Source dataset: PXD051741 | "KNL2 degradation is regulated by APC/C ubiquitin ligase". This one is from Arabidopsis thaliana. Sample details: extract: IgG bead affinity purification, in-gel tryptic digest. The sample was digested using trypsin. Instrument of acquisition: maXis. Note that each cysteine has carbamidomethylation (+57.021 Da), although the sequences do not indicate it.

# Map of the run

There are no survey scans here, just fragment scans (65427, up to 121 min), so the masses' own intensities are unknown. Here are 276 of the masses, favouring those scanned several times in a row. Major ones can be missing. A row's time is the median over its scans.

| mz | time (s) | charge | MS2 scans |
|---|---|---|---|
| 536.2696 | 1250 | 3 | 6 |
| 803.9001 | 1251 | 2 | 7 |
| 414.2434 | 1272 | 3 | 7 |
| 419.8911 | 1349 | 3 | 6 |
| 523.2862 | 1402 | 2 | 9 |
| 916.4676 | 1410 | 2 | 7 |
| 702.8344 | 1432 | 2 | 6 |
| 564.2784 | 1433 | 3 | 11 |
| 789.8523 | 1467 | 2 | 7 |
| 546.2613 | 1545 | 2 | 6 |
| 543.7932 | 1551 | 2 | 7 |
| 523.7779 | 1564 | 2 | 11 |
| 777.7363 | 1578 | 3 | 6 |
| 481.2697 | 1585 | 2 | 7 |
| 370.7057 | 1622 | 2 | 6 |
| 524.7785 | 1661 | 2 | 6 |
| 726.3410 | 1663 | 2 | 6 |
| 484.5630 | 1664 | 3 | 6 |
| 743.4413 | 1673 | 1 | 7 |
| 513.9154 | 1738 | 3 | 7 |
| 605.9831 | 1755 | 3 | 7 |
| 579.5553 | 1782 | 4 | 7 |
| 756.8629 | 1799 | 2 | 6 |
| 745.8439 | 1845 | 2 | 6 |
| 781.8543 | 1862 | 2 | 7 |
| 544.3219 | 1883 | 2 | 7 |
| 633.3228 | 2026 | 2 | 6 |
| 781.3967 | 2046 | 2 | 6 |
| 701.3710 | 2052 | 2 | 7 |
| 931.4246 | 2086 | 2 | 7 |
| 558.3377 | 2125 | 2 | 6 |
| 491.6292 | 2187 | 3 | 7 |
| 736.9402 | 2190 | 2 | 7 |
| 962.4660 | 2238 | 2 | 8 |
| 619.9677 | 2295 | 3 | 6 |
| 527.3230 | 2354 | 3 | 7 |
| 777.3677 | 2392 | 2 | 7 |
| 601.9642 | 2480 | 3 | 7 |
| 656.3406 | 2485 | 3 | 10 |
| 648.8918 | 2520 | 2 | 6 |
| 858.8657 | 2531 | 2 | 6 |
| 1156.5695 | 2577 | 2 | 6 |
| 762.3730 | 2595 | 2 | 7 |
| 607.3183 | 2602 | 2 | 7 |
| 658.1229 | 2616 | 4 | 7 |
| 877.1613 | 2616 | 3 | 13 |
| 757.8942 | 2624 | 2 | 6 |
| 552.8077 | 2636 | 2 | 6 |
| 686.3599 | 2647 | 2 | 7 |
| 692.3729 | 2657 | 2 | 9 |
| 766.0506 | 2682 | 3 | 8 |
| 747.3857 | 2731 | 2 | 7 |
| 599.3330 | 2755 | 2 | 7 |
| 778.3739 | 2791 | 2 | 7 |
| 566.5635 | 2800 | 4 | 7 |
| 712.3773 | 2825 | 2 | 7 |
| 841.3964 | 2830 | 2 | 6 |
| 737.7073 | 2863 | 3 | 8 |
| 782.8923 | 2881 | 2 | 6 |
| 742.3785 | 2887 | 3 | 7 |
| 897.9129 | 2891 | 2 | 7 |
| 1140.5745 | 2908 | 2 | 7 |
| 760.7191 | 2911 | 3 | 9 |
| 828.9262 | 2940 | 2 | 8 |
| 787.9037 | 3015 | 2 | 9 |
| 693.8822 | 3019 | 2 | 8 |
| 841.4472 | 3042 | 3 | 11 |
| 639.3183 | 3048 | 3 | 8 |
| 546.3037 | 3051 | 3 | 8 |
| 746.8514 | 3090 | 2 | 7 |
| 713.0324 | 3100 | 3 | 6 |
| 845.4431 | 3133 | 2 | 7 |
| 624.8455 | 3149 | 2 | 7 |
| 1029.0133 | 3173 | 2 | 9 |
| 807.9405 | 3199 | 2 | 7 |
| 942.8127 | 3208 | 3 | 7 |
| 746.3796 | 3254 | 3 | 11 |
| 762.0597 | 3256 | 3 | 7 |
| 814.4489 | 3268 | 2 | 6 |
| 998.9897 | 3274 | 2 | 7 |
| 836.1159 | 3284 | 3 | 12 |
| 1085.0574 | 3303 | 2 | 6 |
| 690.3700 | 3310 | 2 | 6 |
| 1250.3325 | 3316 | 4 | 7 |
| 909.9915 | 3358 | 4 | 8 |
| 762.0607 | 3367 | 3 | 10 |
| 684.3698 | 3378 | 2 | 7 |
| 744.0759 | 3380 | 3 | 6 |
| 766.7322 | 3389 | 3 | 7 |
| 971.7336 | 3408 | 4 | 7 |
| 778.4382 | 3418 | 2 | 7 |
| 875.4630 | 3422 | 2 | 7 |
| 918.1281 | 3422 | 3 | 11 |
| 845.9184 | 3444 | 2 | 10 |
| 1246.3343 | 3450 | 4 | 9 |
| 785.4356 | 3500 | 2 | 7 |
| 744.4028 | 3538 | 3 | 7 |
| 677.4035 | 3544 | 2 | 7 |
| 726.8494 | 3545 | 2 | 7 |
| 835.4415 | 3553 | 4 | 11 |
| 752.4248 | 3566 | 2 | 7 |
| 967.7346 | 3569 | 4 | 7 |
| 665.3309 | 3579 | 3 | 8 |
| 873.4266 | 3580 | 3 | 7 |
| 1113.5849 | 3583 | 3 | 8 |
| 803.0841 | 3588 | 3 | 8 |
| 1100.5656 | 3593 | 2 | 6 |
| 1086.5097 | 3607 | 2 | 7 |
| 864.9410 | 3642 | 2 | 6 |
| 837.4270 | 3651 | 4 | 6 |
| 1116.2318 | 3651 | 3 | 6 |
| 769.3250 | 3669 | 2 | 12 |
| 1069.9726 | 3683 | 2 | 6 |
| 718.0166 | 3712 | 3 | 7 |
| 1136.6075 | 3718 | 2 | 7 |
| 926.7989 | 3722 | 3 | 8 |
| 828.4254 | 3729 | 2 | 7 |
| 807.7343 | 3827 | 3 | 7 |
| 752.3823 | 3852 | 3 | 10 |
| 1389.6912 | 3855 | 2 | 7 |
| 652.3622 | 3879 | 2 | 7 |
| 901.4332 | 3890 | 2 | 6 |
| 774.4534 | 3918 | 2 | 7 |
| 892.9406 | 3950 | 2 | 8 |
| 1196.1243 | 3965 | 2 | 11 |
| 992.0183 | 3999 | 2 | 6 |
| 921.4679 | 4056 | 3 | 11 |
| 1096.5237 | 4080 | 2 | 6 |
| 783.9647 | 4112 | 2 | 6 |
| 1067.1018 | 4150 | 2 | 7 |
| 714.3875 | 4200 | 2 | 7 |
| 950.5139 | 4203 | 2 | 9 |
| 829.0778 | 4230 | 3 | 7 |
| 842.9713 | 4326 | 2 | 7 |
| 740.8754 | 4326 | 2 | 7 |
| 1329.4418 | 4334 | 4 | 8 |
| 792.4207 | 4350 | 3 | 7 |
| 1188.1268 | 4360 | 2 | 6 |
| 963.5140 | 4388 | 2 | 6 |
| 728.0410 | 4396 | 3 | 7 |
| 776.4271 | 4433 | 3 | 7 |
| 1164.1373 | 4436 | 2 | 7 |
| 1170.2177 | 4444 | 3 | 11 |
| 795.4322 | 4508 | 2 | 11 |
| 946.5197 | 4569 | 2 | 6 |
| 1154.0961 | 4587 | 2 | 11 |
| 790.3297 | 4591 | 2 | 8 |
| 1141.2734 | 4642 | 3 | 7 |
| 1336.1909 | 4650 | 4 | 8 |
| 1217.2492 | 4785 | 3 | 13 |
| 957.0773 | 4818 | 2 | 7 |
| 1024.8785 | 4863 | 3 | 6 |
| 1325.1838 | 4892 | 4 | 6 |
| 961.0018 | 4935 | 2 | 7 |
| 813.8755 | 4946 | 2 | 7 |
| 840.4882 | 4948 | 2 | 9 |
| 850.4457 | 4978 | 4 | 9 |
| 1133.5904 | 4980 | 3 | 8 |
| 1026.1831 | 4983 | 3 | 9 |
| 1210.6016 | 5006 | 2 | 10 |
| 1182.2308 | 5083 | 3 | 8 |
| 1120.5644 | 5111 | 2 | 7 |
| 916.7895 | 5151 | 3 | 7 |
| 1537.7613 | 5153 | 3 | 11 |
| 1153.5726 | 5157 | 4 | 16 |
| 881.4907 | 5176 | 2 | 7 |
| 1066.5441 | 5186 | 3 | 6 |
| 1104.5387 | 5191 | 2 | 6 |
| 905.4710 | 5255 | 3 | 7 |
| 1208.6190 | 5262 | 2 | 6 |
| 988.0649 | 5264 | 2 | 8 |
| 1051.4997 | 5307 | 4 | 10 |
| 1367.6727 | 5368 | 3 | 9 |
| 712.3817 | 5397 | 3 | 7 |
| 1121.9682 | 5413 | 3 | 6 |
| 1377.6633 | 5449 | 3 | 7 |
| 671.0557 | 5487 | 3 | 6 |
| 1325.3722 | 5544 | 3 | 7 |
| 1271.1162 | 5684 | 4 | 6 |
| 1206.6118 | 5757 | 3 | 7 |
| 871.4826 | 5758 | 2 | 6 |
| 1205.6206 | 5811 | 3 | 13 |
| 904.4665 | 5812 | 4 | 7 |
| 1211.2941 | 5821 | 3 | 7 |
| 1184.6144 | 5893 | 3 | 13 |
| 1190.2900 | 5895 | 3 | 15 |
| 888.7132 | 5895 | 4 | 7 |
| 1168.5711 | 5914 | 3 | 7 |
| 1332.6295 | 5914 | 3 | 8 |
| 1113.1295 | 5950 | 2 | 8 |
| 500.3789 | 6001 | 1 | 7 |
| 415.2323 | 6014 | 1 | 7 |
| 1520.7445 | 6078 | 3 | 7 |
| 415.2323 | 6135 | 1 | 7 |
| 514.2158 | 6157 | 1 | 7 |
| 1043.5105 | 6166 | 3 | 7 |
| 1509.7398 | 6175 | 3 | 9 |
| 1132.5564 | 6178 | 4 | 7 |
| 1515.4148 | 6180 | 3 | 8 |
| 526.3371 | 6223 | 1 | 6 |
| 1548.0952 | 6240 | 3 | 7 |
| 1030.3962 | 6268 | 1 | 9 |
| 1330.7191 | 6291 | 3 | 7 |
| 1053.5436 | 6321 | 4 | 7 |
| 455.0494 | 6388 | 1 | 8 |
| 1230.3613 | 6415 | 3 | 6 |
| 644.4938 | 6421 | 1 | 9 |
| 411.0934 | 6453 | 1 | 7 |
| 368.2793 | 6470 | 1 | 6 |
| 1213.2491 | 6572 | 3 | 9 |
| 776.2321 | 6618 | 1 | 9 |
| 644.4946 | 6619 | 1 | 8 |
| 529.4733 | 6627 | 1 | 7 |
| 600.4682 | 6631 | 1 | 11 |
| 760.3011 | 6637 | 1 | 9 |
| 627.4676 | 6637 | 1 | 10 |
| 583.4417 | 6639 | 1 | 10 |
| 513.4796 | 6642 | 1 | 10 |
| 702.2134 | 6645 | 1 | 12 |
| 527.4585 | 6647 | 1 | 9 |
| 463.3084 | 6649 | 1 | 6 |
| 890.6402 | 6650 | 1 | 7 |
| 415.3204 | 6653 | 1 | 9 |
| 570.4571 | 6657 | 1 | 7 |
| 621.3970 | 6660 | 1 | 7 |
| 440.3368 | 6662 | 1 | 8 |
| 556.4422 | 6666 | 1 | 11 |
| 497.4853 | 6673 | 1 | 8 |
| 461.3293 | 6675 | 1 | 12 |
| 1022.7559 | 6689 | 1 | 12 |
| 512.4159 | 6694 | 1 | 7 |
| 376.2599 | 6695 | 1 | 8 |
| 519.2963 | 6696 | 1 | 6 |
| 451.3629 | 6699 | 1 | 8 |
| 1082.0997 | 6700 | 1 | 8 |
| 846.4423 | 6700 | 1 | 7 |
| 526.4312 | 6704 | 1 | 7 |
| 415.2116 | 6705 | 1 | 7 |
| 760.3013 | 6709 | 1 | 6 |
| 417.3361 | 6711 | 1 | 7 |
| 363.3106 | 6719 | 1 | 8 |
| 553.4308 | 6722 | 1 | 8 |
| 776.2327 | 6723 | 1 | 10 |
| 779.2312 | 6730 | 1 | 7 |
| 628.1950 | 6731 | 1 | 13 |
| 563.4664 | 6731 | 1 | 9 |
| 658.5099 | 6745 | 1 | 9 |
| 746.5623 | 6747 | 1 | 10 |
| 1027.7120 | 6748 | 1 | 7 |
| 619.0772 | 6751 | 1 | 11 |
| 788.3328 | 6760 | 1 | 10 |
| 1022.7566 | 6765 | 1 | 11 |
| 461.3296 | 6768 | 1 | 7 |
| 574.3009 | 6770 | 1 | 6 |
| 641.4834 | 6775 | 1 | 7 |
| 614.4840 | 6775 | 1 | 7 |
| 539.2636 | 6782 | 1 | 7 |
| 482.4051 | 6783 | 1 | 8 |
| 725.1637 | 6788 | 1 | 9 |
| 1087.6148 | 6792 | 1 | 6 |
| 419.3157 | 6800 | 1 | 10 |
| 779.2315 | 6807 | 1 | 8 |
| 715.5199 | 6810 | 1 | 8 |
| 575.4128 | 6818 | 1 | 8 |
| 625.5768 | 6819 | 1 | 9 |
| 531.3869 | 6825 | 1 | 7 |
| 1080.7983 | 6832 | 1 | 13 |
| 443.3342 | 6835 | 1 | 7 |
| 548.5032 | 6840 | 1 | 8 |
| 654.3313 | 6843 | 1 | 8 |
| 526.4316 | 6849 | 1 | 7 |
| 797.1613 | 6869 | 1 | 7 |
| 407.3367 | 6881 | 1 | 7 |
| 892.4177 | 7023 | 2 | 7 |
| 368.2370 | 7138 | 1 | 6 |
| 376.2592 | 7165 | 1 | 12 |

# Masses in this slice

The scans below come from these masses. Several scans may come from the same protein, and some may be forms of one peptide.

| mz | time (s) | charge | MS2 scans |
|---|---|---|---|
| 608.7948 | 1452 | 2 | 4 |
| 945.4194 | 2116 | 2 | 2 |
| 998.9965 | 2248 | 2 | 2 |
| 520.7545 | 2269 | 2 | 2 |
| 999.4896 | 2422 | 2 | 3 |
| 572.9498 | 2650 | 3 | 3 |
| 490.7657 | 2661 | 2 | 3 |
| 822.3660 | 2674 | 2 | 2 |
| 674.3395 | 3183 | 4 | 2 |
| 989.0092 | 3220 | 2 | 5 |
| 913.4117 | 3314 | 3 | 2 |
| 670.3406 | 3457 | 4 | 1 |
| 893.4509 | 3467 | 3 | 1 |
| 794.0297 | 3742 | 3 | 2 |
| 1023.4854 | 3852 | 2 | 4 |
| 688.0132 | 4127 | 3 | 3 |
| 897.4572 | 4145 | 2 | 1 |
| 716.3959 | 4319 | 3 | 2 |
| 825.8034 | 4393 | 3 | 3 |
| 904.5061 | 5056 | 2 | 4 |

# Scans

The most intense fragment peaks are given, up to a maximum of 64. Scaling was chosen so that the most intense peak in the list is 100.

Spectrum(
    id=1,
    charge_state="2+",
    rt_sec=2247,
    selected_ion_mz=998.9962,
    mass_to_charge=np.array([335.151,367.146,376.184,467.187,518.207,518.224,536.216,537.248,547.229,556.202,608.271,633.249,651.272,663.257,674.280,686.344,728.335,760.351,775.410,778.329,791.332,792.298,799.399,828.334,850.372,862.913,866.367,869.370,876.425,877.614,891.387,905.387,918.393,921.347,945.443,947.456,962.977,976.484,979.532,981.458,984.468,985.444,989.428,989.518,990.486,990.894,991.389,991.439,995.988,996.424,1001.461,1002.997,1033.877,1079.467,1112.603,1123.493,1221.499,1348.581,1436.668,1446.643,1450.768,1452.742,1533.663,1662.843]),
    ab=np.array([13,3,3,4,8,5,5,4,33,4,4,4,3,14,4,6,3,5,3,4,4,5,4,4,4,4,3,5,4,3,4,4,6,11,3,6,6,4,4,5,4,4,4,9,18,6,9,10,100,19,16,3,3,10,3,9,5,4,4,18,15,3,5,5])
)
Annotation: y2 +CR (335.151), y4 +PD (547.229), y8 (945.443), b14 (1450.768), b16 +PD (1662.843), y13-NH3++ (728.335), parent-NH3++ (990.486)
What it could be: {"IGRPTDNGQIGIIDPDCR": "60%"}

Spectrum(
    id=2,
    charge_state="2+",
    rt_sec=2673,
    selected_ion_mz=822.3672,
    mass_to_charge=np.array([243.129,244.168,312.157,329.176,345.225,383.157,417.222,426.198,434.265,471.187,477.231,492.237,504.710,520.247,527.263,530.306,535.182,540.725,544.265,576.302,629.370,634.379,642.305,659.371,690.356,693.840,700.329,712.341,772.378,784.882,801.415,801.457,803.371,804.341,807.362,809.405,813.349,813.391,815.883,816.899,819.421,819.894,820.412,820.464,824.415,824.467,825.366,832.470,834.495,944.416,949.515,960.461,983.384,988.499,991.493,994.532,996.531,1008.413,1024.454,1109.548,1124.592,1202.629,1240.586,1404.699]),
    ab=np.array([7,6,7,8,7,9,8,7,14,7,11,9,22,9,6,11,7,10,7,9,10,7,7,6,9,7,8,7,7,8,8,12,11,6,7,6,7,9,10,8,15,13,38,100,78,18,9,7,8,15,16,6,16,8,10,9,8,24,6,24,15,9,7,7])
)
Annotation: y4 (434.265), y6 +SI (634.379), y8 +SL (834.495), y9 +D (949.515), y10 +C (1109.548), y11 +M (1240.586), b5 (535.182), y13-H2O++ (712.341), parent-H2O++ (813.349)
What it could be: {"SDSNMCDSLSISSLK": "90%"}

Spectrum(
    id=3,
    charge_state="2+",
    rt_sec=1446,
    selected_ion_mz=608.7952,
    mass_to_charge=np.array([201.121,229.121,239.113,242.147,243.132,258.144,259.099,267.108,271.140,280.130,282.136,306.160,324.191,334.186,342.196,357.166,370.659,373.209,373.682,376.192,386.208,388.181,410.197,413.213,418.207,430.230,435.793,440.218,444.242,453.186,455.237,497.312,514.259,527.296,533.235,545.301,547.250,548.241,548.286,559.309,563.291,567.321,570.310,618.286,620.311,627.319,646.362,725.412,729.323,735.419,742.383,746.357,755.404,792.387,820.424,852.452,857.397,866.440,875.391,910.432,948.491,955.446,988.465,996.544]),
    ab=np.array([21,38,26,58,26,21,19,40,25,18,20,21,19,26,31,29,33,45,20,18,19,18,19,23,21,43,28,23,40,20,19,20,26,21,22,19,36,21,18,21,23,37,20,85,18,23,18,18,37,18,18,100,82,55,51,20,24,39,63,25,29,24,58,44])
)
Annotation: y3 +NER (418.207), y4 +E (547.250), y5 +A (618.286), y6 +Q (746.357), y6++ (373.682), y7 +E (875.391), y8 +L (988.465), b2 +EV (229.121), b3 +L (342.196), y6-NH3 (729.323), b3-H2O (324.191), a2 (201.121)
What it could be: {"EVLEQAENER": "99%"}

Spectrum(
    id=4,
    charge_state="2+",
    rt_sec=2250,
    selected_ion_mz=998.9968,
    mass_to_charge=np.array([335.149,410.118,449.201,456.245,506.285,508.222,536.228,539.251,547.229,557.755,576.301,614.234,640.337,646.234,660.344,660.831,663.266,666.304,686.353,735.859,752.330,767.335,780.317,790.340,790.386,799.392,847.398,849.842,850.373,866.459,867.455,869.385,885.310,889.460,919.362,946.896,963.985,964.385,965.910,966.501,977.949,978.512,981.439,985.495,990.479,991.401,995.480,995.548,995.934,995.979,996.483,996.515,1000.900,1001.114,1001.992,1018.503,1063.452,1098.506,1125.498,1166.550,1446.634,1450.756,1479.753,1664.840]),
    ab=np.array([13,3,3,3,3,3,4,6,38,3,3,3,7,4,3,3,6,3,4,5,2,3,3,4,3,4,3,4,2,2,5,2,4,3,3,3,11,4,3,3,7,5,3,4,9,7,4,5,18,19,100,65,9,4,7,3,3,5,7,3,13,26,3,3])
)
Annotation: y2 +CR (335.149), y4 +PD (547.229), b6 (640.337), b14 (1450.756), parent-NH3++ (990.479)
What it could be: {"IGRPTDNGQIGIIDPDCR": "60%"}

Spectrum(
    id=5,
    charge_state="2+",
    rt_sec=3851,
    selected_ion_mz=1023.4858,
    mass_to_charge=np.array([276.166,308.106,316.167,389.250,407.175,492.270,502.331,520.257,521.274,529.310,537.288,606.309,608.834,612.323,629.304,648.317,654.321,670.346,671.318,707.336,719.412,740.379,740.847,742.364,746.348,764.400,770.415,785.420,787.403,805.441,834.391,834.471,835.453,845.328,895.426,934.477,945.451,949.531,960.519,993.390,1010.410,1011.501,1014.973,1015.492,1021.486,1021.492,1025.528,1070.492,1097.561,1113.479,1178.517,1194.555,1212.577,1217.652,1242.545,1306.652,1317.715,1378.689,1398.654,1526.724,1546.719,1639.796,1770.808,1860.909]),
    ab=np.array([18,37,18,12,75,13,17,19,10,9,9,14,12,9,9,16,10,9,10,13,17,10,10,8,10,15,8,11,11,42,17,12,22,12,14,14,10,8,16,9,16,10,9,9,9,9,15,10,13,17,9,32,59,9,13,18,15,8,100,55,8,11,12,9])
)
Annotation: y2 +TR (276.166), y3 +I (389.250), y4 +L (502.331), y7 +SSE (805.441), y8 +E (934.477), y9 +Y (1097.561), y10 +D (1212.577), y11 +W (1398.654), y12 +Q (1526.724), y13 +L (1639.796), b2 +FC (308.106), b3 +V (407.175), b4 +L (520.257), b5 +Q (648.317), b6 +W (834.391), b14 (1770.808), y10-H2O (1194.555), parent-NH3++ (1014.973)
What it could be: {"FCVLQWDYESSELITR": "99%"}

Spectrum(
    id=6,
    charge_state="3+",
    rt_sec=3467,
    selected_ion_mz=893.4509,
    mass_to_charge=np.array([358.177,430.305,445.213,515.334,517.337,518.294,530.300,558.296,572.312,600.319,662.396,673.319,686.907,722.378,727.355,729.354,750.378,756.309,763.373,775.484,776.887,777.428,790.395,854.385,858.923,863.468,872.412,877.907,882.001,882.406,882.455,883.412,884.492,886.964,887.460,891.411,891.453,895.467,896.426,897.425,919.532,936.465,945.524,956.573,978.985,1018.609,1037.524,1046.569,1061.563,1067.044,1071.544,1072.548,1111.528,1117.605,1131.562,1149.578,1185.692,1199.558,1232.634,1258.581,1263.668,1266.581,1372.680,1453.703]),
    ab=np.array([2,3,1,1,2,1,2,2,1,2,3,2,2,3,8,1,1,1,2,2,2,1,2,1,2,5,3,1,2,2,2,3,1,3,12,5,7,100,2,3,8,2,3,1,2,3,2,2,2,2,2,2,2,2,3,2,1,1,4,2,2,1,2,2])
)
Annotation: y6 (722.378), y15++ (858.923), y18++ +LFR (1067.044), y19++ +E (1131.562), b13 (1453.703), b13++ (727.355), b17++ (978.985), y5-NH3 (558.296), parent-H2O+++ (887.460)
What it could be: {"IATMELFRPHGEAQDFLFVATER": "60%"}

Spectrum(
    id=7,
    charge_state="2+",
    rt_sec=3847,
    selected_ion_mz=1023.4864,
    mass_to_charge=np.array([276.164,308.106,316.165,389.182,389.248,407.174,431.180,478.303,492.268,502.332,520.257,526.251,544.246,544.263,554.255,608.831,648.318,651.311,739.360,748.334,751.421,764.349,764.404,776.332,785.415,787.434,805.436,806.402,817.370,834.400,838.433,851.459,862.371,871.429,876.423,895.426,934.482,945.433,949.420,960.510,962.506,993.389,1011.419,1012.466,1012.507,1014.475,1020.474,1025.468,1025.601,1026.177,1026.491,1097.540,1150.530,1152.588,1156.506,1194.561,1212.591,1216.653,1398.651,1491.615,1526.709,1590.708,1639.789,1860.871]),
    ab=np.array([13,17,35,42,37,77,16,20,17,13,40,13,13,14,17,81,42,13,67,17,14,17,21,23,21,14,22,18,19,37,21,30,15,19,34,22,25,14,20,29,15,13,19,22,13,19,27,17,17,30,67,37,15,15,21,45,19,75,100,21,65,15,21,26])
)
The same precursor as scan 5 and at about the same time. The peaks in common include scan 5's y3, y4, y7, y8, y9, y11, y12 and y13.
Annotation: y2 +TR (276.164), y3 +I (389.248), y4 +L (502.332), y7 +SSE (805.436), y8 +E (934.482), y9 +Y (1097.540), y11 +WD (1398.651), y12 +Q (1526.709), y13 +L (1639.789), b2 +FC (308.106), b3 +V (407.174), b4 +L (520.257), b5 +Q (648.318), b6 +W (834.400), b7 +D (949.420), y7-H2O (787.434), y10-H2O (1194.561), b6-NH3 (817.370), a6 (806.402), parent-H2O++ (1014.475)
What it could be: {"FCVLQWDYESSELITR": "99%"}

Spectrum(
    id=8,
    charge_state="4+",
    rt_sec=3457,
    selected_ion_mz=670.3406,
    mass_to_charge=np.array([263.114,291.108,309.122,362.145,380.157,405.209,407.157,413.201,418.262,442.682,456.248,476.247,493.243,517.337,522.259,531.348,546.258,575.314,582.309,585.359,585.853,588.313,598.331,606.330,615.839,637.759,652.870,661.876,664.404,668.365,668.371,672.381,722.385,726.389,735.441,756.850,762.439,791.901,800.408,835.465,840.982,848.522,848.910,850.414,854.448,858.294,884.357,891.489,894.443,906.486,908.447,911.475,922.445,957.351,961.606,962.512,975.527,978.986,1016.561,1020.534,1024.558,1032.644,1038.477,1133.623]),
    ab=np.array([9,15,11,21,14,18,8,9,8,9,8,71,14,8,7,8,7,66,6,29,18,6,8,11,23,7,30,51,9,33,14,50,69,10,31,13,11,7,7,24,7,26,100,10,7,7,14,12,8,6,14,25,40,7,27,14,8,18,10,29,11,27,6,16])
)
Annotation: y3 +TER (405.209), y4 +A (476.247), y5 +V (575.314), y6 +F (722.385), y7 +L (835.465), b5 (546.258), b8 +LFR (962.512), b15++ (848.910), b16++ +F (922.445), b17++ +L (978.986), y15-NH3++ (850.414)
What it could be: {"IATMELFRPHGEAQDFLFVATER": "90%"}

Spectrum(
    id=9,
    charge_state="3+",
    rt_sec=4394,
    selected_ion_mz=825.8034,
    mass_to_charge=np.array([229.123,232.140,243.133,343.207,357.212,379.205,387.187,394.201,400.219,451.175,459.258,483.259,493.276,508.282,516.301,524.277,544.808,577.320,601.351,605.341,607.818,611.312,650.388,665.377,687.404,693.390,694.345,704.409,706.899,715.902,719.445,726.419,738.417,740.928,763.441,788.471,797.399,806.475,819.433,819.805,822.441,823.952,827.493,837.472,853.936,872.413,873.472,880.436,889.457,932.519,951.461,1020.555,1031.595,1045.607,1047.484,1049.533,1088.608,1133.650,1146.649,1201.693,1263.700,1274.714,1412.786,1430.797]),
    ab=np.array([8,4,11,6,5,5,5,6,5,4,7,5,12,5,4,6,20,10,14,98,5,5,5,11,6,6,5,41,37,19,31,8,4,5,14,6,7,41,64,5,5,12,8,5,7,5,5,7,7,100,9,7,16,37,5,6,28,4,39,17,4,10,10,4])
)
Annotation: y2 +GR (232.140), y4 +LY (508.282), y5 +P (605.341), y6 +V (704.409), y7 +D (819.433), y8 +L (932.519), y9 +I (1045.607), y10 +T (1146.649), y11 +Q (1274.714), b2 +IE (243.133), b4 +IH (493.276), b6 +LL (719.445), b7 +S (806.475), b9 +PQ (1031.595), b9++ (516.301), b10 +G (1088.608), b10++ (544.808), b11 +L (1201.693), b11++ (601.351), b12++ +Q (665.377), b13 +T (1430.797), b13++ (715.902), b7-H2O (788.471), b13-H2O (1412.786), b13-H2O++ (706.899), b14-H2O++ (763.441), parent-H2O+++ (819.805), GLQT internal (400.219)
What it could be: {"IEIHLLSPQGLQTILDVPLYGR": "99%"}

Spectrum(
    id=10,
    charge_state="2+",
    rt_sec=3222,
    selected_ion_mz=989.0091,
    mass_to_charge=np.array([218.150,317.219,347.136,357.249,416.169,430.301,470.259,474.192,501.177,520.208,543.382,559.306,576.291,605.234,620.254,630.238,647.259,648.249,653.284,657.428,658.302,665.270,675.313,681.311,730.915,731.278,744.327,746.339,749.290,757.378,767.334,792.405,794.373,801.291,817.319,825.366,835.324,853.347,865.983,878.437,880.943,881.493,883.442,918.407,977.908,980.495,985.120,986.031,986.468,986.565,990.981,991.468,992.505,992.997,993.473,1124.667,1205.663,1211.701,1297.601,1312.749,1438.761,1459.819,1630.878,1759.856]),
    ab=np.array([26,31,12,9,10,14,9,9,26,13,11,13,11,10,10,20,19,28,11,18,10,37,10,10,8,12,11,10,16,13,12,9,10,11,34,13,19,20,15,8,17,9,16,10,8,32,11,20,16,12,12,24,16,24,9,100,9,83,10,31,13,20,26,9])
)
Annotation: y2 +AK (218.150), y3 +V (317.219), y4 +I (430.301), y5 +L (543.382), y6 +N (657.428), y10 (1124.667), y11 +S (1211.701), y12 +T (1312.749), y13 +F (1459.819), y15 +GN (1630.878), b3 +SCV (347.136), b6 +GNF (665.270), b8 +TS (853.347), b16 (1759.856), b5-NH3 (501.177), b6-H2O (647.259), b6-NH3 (648.249), b7-NH3 (749.290), b8-H2O (835.324), parent-NH3++ (980.495), ELNL internal (470.259)
What it could be: {"SCVGNFTSPQELNLIVAK": "99%"}

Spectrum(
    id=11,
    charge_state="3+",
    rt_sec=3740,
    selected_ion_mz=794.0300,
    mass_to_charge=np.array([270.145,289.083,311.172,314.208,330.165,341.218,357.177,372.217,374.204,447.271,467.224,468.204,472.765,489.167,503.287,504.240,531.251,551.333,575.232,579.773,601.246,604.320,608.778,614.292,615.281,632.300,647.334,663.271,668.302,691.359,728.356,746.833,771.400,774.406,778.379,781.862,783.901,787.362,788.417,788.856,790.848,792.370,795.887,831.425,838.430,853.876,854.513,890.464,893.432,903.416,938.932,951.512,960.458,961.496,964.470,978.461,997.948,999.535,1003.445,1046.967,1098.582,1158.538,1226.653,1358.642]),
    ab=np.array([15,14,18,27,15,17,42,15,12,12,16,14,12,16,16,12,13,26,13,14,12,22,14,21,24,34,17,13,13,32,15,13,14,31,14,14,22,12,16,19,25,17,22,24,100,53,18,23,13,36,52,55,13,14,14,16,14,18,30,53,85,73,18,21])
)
Annotation: y8 (960.458), y15++ (853.876), y17++ +AV (938.932), y19++ +SE (1046.967), b3-H2O (270.145), b4-H2O (357.177)
What it could be: {"SSLSEAVESCIDAAGHEFDVTR": "90%"}

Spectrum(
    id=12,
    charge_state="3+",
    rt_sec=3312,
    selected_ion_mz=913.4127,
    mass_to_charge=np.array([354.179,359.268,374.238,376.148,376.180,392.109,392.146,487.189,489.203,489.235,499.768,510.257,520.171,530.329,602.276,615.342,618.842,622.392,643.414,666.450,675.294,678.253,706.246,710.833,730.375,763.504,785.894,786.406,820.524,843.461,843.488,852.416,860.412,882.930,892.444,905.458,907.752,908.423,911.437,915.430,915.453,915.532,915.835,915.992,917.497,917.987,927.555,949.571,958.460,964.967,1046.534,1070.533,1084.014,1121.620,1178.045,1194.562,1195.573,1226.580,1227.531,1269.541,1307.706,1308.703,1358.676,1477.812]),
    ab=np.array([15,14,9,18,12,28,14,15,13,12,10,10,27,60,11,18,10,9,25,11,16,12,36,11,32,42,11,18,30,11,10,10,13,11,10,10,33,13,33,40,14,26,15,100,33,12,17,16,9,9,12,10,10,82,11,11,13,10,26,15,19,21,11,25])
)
Annotation: y3 +VQK (374.238), y5 +GV (530.329), y6 +I (643.414), y9 +GNL (927.555), y13 (1358.676), b3 +FDE (392.146), b4 +P (489.203), b6 +SV (675.294), y17-H2O++ (908.423)
What it could be: {"FDEPSVDDSEMQNDDSGNLIGVVQK": "90%"}
Further peaks fit a co-eluting peptide: DEM[+15.9949]QWGDEGPPPLLVK, 2+, precursor 913.94. Ions: b3 (392.109), b4 (520.171), y6 (666.450), b5 (706.246), y7 (763.504), y8 (820.524), y9 (949.571), y11 (1121.620)

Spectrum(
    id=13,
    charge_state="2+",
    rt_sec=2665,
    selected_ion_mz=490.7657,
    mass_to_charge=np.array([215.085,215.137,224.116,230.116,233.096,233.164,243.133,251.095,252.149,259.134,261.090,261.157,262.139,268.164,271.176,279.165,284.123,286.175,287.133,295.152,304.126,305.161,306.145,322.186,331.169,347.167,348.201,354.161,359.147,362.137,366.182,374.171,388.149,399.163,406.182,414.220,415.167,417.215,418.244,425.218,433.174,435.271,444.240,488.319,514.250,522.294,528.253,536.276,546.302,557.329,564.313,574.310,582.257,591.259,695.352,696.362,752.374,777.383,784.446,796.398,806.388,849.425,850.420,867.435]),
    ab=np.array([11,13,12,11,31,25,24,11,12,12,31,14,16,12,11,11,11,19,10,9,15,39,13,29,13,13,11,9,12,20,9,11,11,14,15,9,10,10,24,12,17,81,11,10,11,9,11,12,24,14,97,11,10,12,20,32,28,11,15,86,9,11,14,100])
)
Annotation: y2 +FR (322.186), y3 +L (435.271), y4 +E (564.313), y5 +M (695.352), y6 +T (796.398), y7 +A (867.435), b3 +IAT (286.175), b4 +M (417.215), y2-NH3 (305.161), y3-NH3 (418.244), y4-H2O (546.302), y7-H2O (849.425), y7-H2O++ (425.218), b3-H2O (268.164), TM-H2O internal (215.085), EL-CO internal (215.137), TM internal (233.096), LF-CO internal (233.164), EL internal (243.133), ME internal (261.090), LF internal (261.157), TME internal (362.137), MEL internal (374.171), ATME internal (433.174)
What it could be: {"IATMELFR": "99%"}

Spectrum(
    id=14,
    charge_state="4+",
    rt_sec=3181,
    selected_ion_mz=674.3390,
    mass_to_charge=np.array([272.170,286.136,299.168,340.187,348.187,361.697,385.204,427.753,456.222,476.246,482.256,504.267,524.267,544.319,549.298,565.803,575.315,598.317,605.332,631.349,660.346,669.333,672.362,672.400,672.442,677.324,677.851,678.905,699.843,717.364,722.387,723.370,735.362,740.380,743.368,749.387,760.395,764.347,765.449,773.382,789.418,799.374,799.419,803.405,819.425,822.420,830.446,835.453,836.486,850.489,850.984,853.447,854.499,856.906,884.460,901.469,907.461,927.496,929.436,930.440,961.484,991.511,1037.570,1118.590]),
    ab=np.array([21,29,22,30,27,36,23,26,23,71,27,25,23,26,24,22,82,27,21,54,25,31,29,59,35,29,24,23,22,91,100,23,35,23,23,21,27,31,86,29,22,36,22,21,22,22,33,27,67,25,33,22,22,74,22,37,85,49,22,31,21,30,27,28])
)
Relative to scan 8, the neutral mass is about 15.99 Da heavier. Shared peaks include that scan's y4, y5, y6 and y7. Shifted by that mass, divided by the ion's charge: that scan's b15++ to 856.906, b16++ to 930.440.
Annotation: y4 (476.246), y5 +V (575.315), y6 +F (722.387), y6++ (361.697), y7 +L (835.453), b7 (822.420), b12++ (699.843), b13++ +A (735.362), b15++ +QD (856.906), b16++ +F (930.440), b19+++ +LFV (740.380), b8-NH3 (961.484)
What it could be: {"IATM[+15.9949]ELFRPHGEAQDFLFVATER": "90%"}

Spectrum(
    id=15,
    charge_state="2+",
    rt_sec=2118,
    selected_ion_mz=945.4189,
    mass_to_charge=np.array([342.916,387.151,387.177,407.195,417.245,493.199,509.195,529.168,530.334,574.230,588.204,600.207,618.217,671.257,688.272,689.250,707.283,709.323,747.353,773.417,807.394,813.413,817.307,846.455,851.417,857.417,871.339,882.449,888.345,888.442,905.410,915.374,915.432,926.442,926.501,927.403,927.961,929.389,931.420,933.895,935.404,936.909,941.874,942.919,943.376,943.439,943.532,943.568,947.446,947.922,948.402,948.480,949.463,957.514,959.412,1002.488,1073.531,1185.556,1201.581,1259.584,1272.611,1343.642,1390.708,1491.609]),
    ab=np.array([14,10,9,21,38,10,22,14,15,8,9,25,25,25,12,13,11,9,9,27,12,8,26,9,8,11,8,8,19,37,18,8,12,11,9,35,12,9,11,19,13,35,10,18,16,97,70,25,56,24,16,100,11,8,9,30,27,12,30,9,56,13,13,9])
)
Annotation: y3 +LER (417.245), y4 +L (530.334), y7 +GGE (773.417), y8 +D (888.442), y9 +N (1002.488), y10 +A (1073.531), y11 +Q (1201.581), y12 +A (1272.611), y13 +A (1343.642), b4 (387.151), b6 +CA (618.217), b7 +A (689.250), b8 +Q (817.307), b9 +A (888.345), b5-H2O (529.168), b6-H2O (600.207), b7-H2O (671.257), b9-NH3 (871.339), parent-NH3++ (936.909)
What it could be: {"EAADCAAQANDGGELLER": "99%"}

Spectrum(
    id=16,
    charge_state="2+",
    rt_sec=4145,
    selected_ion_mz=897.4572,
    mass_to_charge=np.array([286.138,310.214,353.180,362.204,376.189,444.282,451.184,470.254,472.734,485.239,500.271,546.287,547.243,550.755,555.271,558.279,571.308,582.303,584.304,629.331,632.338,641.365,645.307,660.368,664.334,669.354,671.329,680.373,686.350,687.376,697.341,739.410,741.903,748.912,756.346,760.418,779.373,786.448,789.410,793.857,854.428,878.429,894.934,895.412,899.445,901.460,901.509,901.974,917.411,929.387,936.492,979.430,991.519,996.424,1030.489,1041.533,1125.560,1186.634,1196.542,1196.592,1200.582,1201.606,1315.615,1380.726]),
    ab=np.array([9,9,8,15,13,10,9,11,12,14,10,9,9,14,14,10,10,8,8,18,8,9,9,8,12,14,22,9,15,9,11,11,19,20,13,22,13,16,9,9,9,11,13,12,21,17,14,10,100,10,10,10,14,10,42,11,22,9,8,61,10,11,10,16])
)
Annotation: y6 (664.334), y10 (1125.560), y11 +A (1196.592), y13 +AL (1380.726), b3 +GDL (286.138), b5 +QA (485.239), b7 +LA (669.354), b9 +QG (854.428), b13-NH3 (1315.615), a7 (641.365)
What it could be: {"GDLQALAQGYIDSFAPK": "90%"}

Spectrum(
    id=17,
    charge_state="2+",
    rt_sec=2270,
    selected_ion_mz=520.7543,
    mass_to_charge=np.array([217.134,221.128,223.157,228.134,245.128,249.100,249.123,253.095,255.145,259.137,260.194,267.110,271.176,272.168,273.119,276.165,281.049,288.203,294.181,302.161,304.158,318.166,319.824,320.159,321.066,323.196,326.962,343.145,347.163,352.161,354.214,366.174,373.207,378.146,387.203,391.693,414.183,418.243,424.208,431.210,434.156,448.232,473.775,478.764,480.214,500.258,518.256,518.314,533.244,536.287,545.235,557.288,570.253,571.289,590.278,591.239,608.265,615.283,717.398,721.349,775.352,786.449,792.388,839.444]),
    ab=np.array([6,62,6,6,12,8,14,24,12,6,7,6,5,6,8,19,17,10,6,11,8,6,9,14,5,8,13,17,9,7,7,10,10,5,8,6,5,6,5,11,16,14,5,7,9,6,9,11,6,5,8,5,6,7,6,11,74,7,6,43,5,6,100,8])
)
Annotation: y2 +LR (288.203), y3 +C (448.232), y4 +C (608.265), y5 +I (721.349), y6 +A (792.388), b2 +TF (249.123), b3 +A (320.159), y2-NH3 (271.176), y3-NH3 (431.210), y4-NH3 (591.239), y6-NH3 (775.352), a2 (221.128), CC internal (321.066), ICC internal (434.156)
What it could be: {"TFAICCLR": "99%"}

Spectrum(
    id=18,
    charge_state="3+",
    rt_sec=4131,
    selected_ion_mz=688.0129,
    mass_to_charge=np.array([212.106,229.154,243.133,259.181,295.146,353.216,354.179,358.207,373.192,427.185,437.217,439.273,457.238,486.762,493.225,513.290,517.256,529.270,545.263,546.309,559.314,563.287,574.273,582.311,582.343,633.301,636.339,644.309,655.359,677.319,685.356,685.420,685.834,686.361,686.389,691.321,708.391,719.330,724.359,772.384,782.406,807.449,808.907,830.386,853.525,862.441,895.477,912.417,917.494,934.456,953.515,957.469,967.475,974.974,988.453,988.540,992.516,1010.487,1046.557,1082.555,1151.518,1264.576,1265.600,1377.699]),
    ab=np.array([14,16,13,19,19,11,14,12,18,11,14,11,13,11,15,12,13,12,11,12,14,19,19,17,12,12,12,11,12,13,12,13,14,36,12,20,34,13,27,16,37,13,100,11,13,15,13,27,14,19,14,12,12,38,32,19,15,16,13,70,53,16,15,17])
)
Annotation: y3 +FDR (437.217), y4 +H (574.273), y8 (988.453), y9 +Y (1151.518), y10 +L (1264.576), y11 +L (1377.699), y14++ +PAA (808.907), y18++ (974.974), b8 (685.356)
What it could be: {"IGSTSPAALLYDALDHFDR": "90%"}

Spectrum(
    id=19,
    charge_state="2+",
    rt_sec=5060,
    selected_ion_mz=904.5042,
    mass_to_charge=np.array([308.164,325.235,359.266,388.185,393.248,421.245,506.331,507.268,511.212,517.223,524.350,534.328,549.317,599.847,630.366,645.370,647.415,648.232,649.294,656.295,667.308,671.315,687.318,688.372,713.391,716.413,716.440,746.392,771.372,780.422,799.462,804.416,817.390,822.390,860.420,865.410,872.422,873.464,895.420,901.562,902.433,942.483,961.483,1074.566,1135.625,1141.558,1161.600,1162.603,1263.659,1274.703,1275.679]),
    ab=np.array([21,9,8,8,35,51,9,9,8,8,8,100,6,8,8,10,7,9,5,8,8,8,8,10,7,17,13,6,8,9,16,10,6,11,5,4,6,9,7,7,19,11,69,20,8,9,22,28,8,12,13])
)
Annotation: y3 +LVK (359.266), y9 (961.483), y10 +I (1074.566), y11 +S (1161.600), y12 +L (1274.703), y15++ +PLL (799.462), b3 +[-17.0265]-QVP (308.164), b4 +L (421.245), b5 +L (534.328), b6 +L (647.415), b7-H2O (716.440), a4 (393.248), a5 (506.331), y11 M+1 (1162.603)
What it could be: {"[-17.0265]-QVPLLLSIGEEDTALVK": "99%"}

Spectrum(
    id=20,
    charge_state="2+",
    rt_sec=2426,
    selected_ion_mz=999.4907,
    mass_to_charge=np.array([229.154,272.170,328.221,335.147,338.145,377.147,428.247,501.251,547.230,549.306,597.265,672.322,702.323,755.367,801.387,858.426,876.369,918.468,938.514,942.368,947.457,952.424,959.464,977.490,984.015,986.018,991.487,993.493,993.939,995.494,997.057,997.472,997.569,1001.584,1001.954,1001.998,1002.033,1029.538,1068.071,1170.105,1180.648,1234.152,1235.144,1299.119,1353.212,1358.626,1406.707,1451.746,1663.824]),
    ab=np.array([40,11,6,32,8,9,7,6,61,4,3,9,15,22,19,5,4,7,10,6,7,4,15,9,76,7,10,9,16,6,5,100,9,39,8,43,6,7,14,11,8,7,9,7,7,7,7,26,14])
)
Annotation: y2 +CR (335.147), y4 +PD (547.230), y12 (1358.626), b7 (755.367), b14 (1451.746), b16 +PD (1663.824)
What it could be: {"IGRPTDN[+0.9840]GQIGIIDPDCR": "60%"}

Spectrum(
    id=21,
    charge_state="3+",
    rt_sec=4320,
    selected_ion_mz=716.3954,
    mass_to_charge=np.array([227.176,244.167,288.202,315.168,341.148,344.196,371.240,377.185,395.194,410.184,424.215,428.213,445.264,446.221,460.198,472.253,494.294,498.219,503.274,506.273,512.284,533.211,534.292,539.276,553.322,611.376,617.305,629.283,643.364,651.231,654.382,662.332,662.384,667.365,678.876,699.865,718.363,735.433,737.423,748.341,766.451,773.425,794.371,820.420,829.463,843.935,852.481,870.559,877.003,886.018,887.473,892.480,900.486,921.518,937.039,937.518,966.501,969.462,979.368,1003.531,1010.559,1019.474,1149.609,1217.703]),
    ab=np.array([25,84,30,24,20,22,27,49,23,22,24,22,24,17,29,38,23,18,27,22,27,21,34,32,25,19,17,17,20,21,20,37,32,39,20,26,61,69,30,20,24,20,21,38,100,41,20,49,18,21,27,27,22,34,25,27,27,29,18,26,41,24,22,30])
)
Annotation: y2 +PK (244.167), y6 (662.384), y8 +TE (892.480), y13++ (735.433), y15++ +ST (829.463), y16++ +L (886.018), b4 (377.185), b13++ (678.876), y16-H2O++ (877.003), b5-H2O (472.253), b8-H2O (773.425), b10-H2O++ (506.273)
What it could be: {"GAFTLSTIHTLLTEAFTVPK": "90%"}

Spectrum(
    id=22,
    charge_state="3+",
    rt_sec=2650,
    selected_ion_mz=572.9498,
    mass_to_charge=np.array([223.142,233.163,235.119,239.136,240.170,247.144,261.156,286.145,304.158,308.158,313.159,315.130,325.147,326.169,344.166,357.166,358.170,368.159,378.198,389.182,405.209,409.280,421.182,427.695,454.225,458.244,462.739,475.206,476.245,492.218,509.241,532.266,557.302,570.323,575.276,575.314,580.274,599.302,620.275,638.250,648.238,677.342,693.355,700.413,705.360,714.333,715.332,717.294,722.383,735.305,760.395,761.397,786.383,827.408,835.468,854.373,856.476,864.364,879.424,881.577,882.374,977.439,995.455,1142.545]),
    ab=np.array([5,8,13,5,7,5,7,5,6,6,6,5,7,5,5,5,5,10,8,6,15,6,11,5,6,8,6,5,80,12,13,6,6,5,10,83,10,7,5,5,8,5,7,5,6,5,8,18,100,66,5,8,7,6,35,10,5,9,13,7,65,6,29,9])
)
Against scan 8, the neutral mass is about 961.51 Da lighter. The peaks in common include that scan's y3, y4, y5, y6 and y7. Moved by the same mass, divided by the ion's charge: that scan's b15++ to 368.159 (b7++ here).
Annotation: y2 +ER (304.158), y3 +T (405.209), y4 +A (476.245), y5 +V (575.314), y6 +F (722.383), y7 +L (835.468), b2 +PH (235.119), b4 +GE (421.182), b5 +A (492.218), b6 +Q (620.275), b7 +D (735.305), b7++ (368.159), b8 +F (882.374), b9 +L (995.455), y5-H2O (557.302), y6-NH3 (705.360), b7-H2O (717.294), b8-H2O (864.364), b9-H2O (977.439), a8 (854.373), FV internal (247.144), AQD internal (315.130)
What it could be: {"PHGEAQDFLFVATER": "98%"}

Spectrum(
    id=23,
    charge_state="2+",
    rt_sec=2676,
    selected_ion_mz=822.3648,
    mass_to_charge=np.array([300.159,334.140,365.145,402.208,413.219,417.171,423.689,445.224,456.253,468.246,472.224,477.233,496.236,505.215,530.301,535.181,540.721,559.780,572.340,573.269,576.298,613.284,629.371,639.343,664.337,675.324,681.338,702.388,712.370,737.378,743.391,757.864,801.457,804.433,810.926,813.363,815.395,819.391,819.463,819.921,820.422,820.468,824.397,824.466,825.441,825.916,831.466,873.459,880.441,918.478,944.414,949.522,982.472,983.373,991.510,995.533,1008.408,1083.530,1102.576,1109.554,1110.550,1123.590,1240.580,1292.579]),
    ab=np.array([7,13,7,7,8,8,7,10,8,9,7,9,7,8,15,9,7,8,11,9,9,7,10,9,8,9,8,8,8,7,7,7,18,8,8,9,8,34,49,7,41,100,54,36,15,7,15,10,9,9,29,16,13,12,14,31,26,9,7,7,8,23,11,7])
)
The same precursor as scan 2 and at about the same time. Recurring here: scan 2's b5, y9, y10 and y11.
Annotation: y9 (949.522), y10 +C (1109.554), y11 +M (1240.580), b5 (535.181), parent-H2O++ (813.363), y10 M+1 (1110.550)
What it could be: {"SDSNMCDSLSISSLK": "60%"}

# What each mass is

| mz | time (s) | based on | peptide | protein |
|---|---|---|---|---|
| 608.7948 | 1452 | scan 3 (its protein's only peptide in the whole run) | EVLEQAENER | J domain-containing protein (A0A5S9XZ91) (rests on one peptide) |
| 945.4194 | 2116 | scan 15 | EAADCAAQANDGGELLER | VCL1 |
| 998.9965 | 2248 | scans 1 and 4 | IGRPTDNGQIGIIDPDCR (uncertain) | DDB1B (or a close relative), if the peptide is right |
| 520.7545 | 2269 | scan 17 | TFAICCLR | a variant or close relative of DDB1B |
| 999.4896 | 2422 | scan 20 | IGRPTDN[+0.9840]GQIGIIDPDCR (uncertain) | DDB1B (or a close relative), if the peptide is right |
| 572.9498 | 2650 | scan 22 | PHGEAQDFLFVATER | DDB1B |
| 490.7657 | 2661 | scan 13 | IATMELFR | DDB1B |
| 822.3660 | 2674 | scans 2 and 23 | SDSNMCDSLSISSLK | Anaphase-promoting complex subunit 1 (A0A178UQE8) |
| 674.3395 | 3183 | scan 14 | IATM[+15.9949]ELFRPHGEAQDFLFVATER | DDB1B |
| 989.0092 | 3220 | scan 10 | SCVGNFTSPQELNLIVAK | DDB1B (or a close relative) |
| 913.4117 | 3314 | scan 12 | FDEPSVDDSEMQNDDSGNLIGVVQK | VCL1 |
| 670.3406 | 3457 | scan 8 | IATMELFRPHGEAQDFLFVATER | DDB1B |
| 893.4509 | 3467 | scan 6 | IATMELFRPHGEAQDFLFVATER (uncertain) | DDB1B, if the peptide is right |
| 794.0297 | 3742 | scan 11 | SSLSEAVESCIDAAGHEFDVTR | VCL1 |
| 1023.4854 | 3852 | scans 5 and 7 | FCVLQWDYESSELITR | DDB1B |
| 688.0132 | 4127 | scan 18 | IGSTSPAALLYDALDHFDR | VCL1 |
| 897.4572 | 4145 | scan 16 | GDLQALAQGYIDSFAPK | DIM |
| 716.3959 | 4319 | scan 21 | GAFTLSTIHTLLTEAFTVPK | Anaphase-promoting complex subunit 1 (A0A178UQE8) |
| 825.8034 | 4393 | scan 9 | IEIHLLSPQGLQTILDVPLYGR | DDB1B |
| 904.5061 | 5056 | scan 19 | [-17.0265]-QVPLLLSIGEEDTALVK | VCL1 |

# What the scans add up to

- Scans 2 and 21: 2 peptides of Anaphase-promoting complex subunit 1 (AXX17_At5g05060, A0A178UQE8). These scans cover residues 913-932 and 1663-1677 of its 1807 residues. Scan 23 may belong here too.
- Scans 5, 7, 8, 9, 10, 13, 14, 17 and 22: 7 peptides of DNA damage-binding protein 1b (DDB1B, O49552) or of its close relatives. Scans 1, 4, 6 and 20 may belong here too.
- Scans 11, 12, 15, 18 and 19: 5 peptides of Protein VACUOLELESS1 (VCL1, Q93VQ0). These scans cover residues 221-245, 356-374, 388-409, 559-575 and 819-836 of its 858 residues.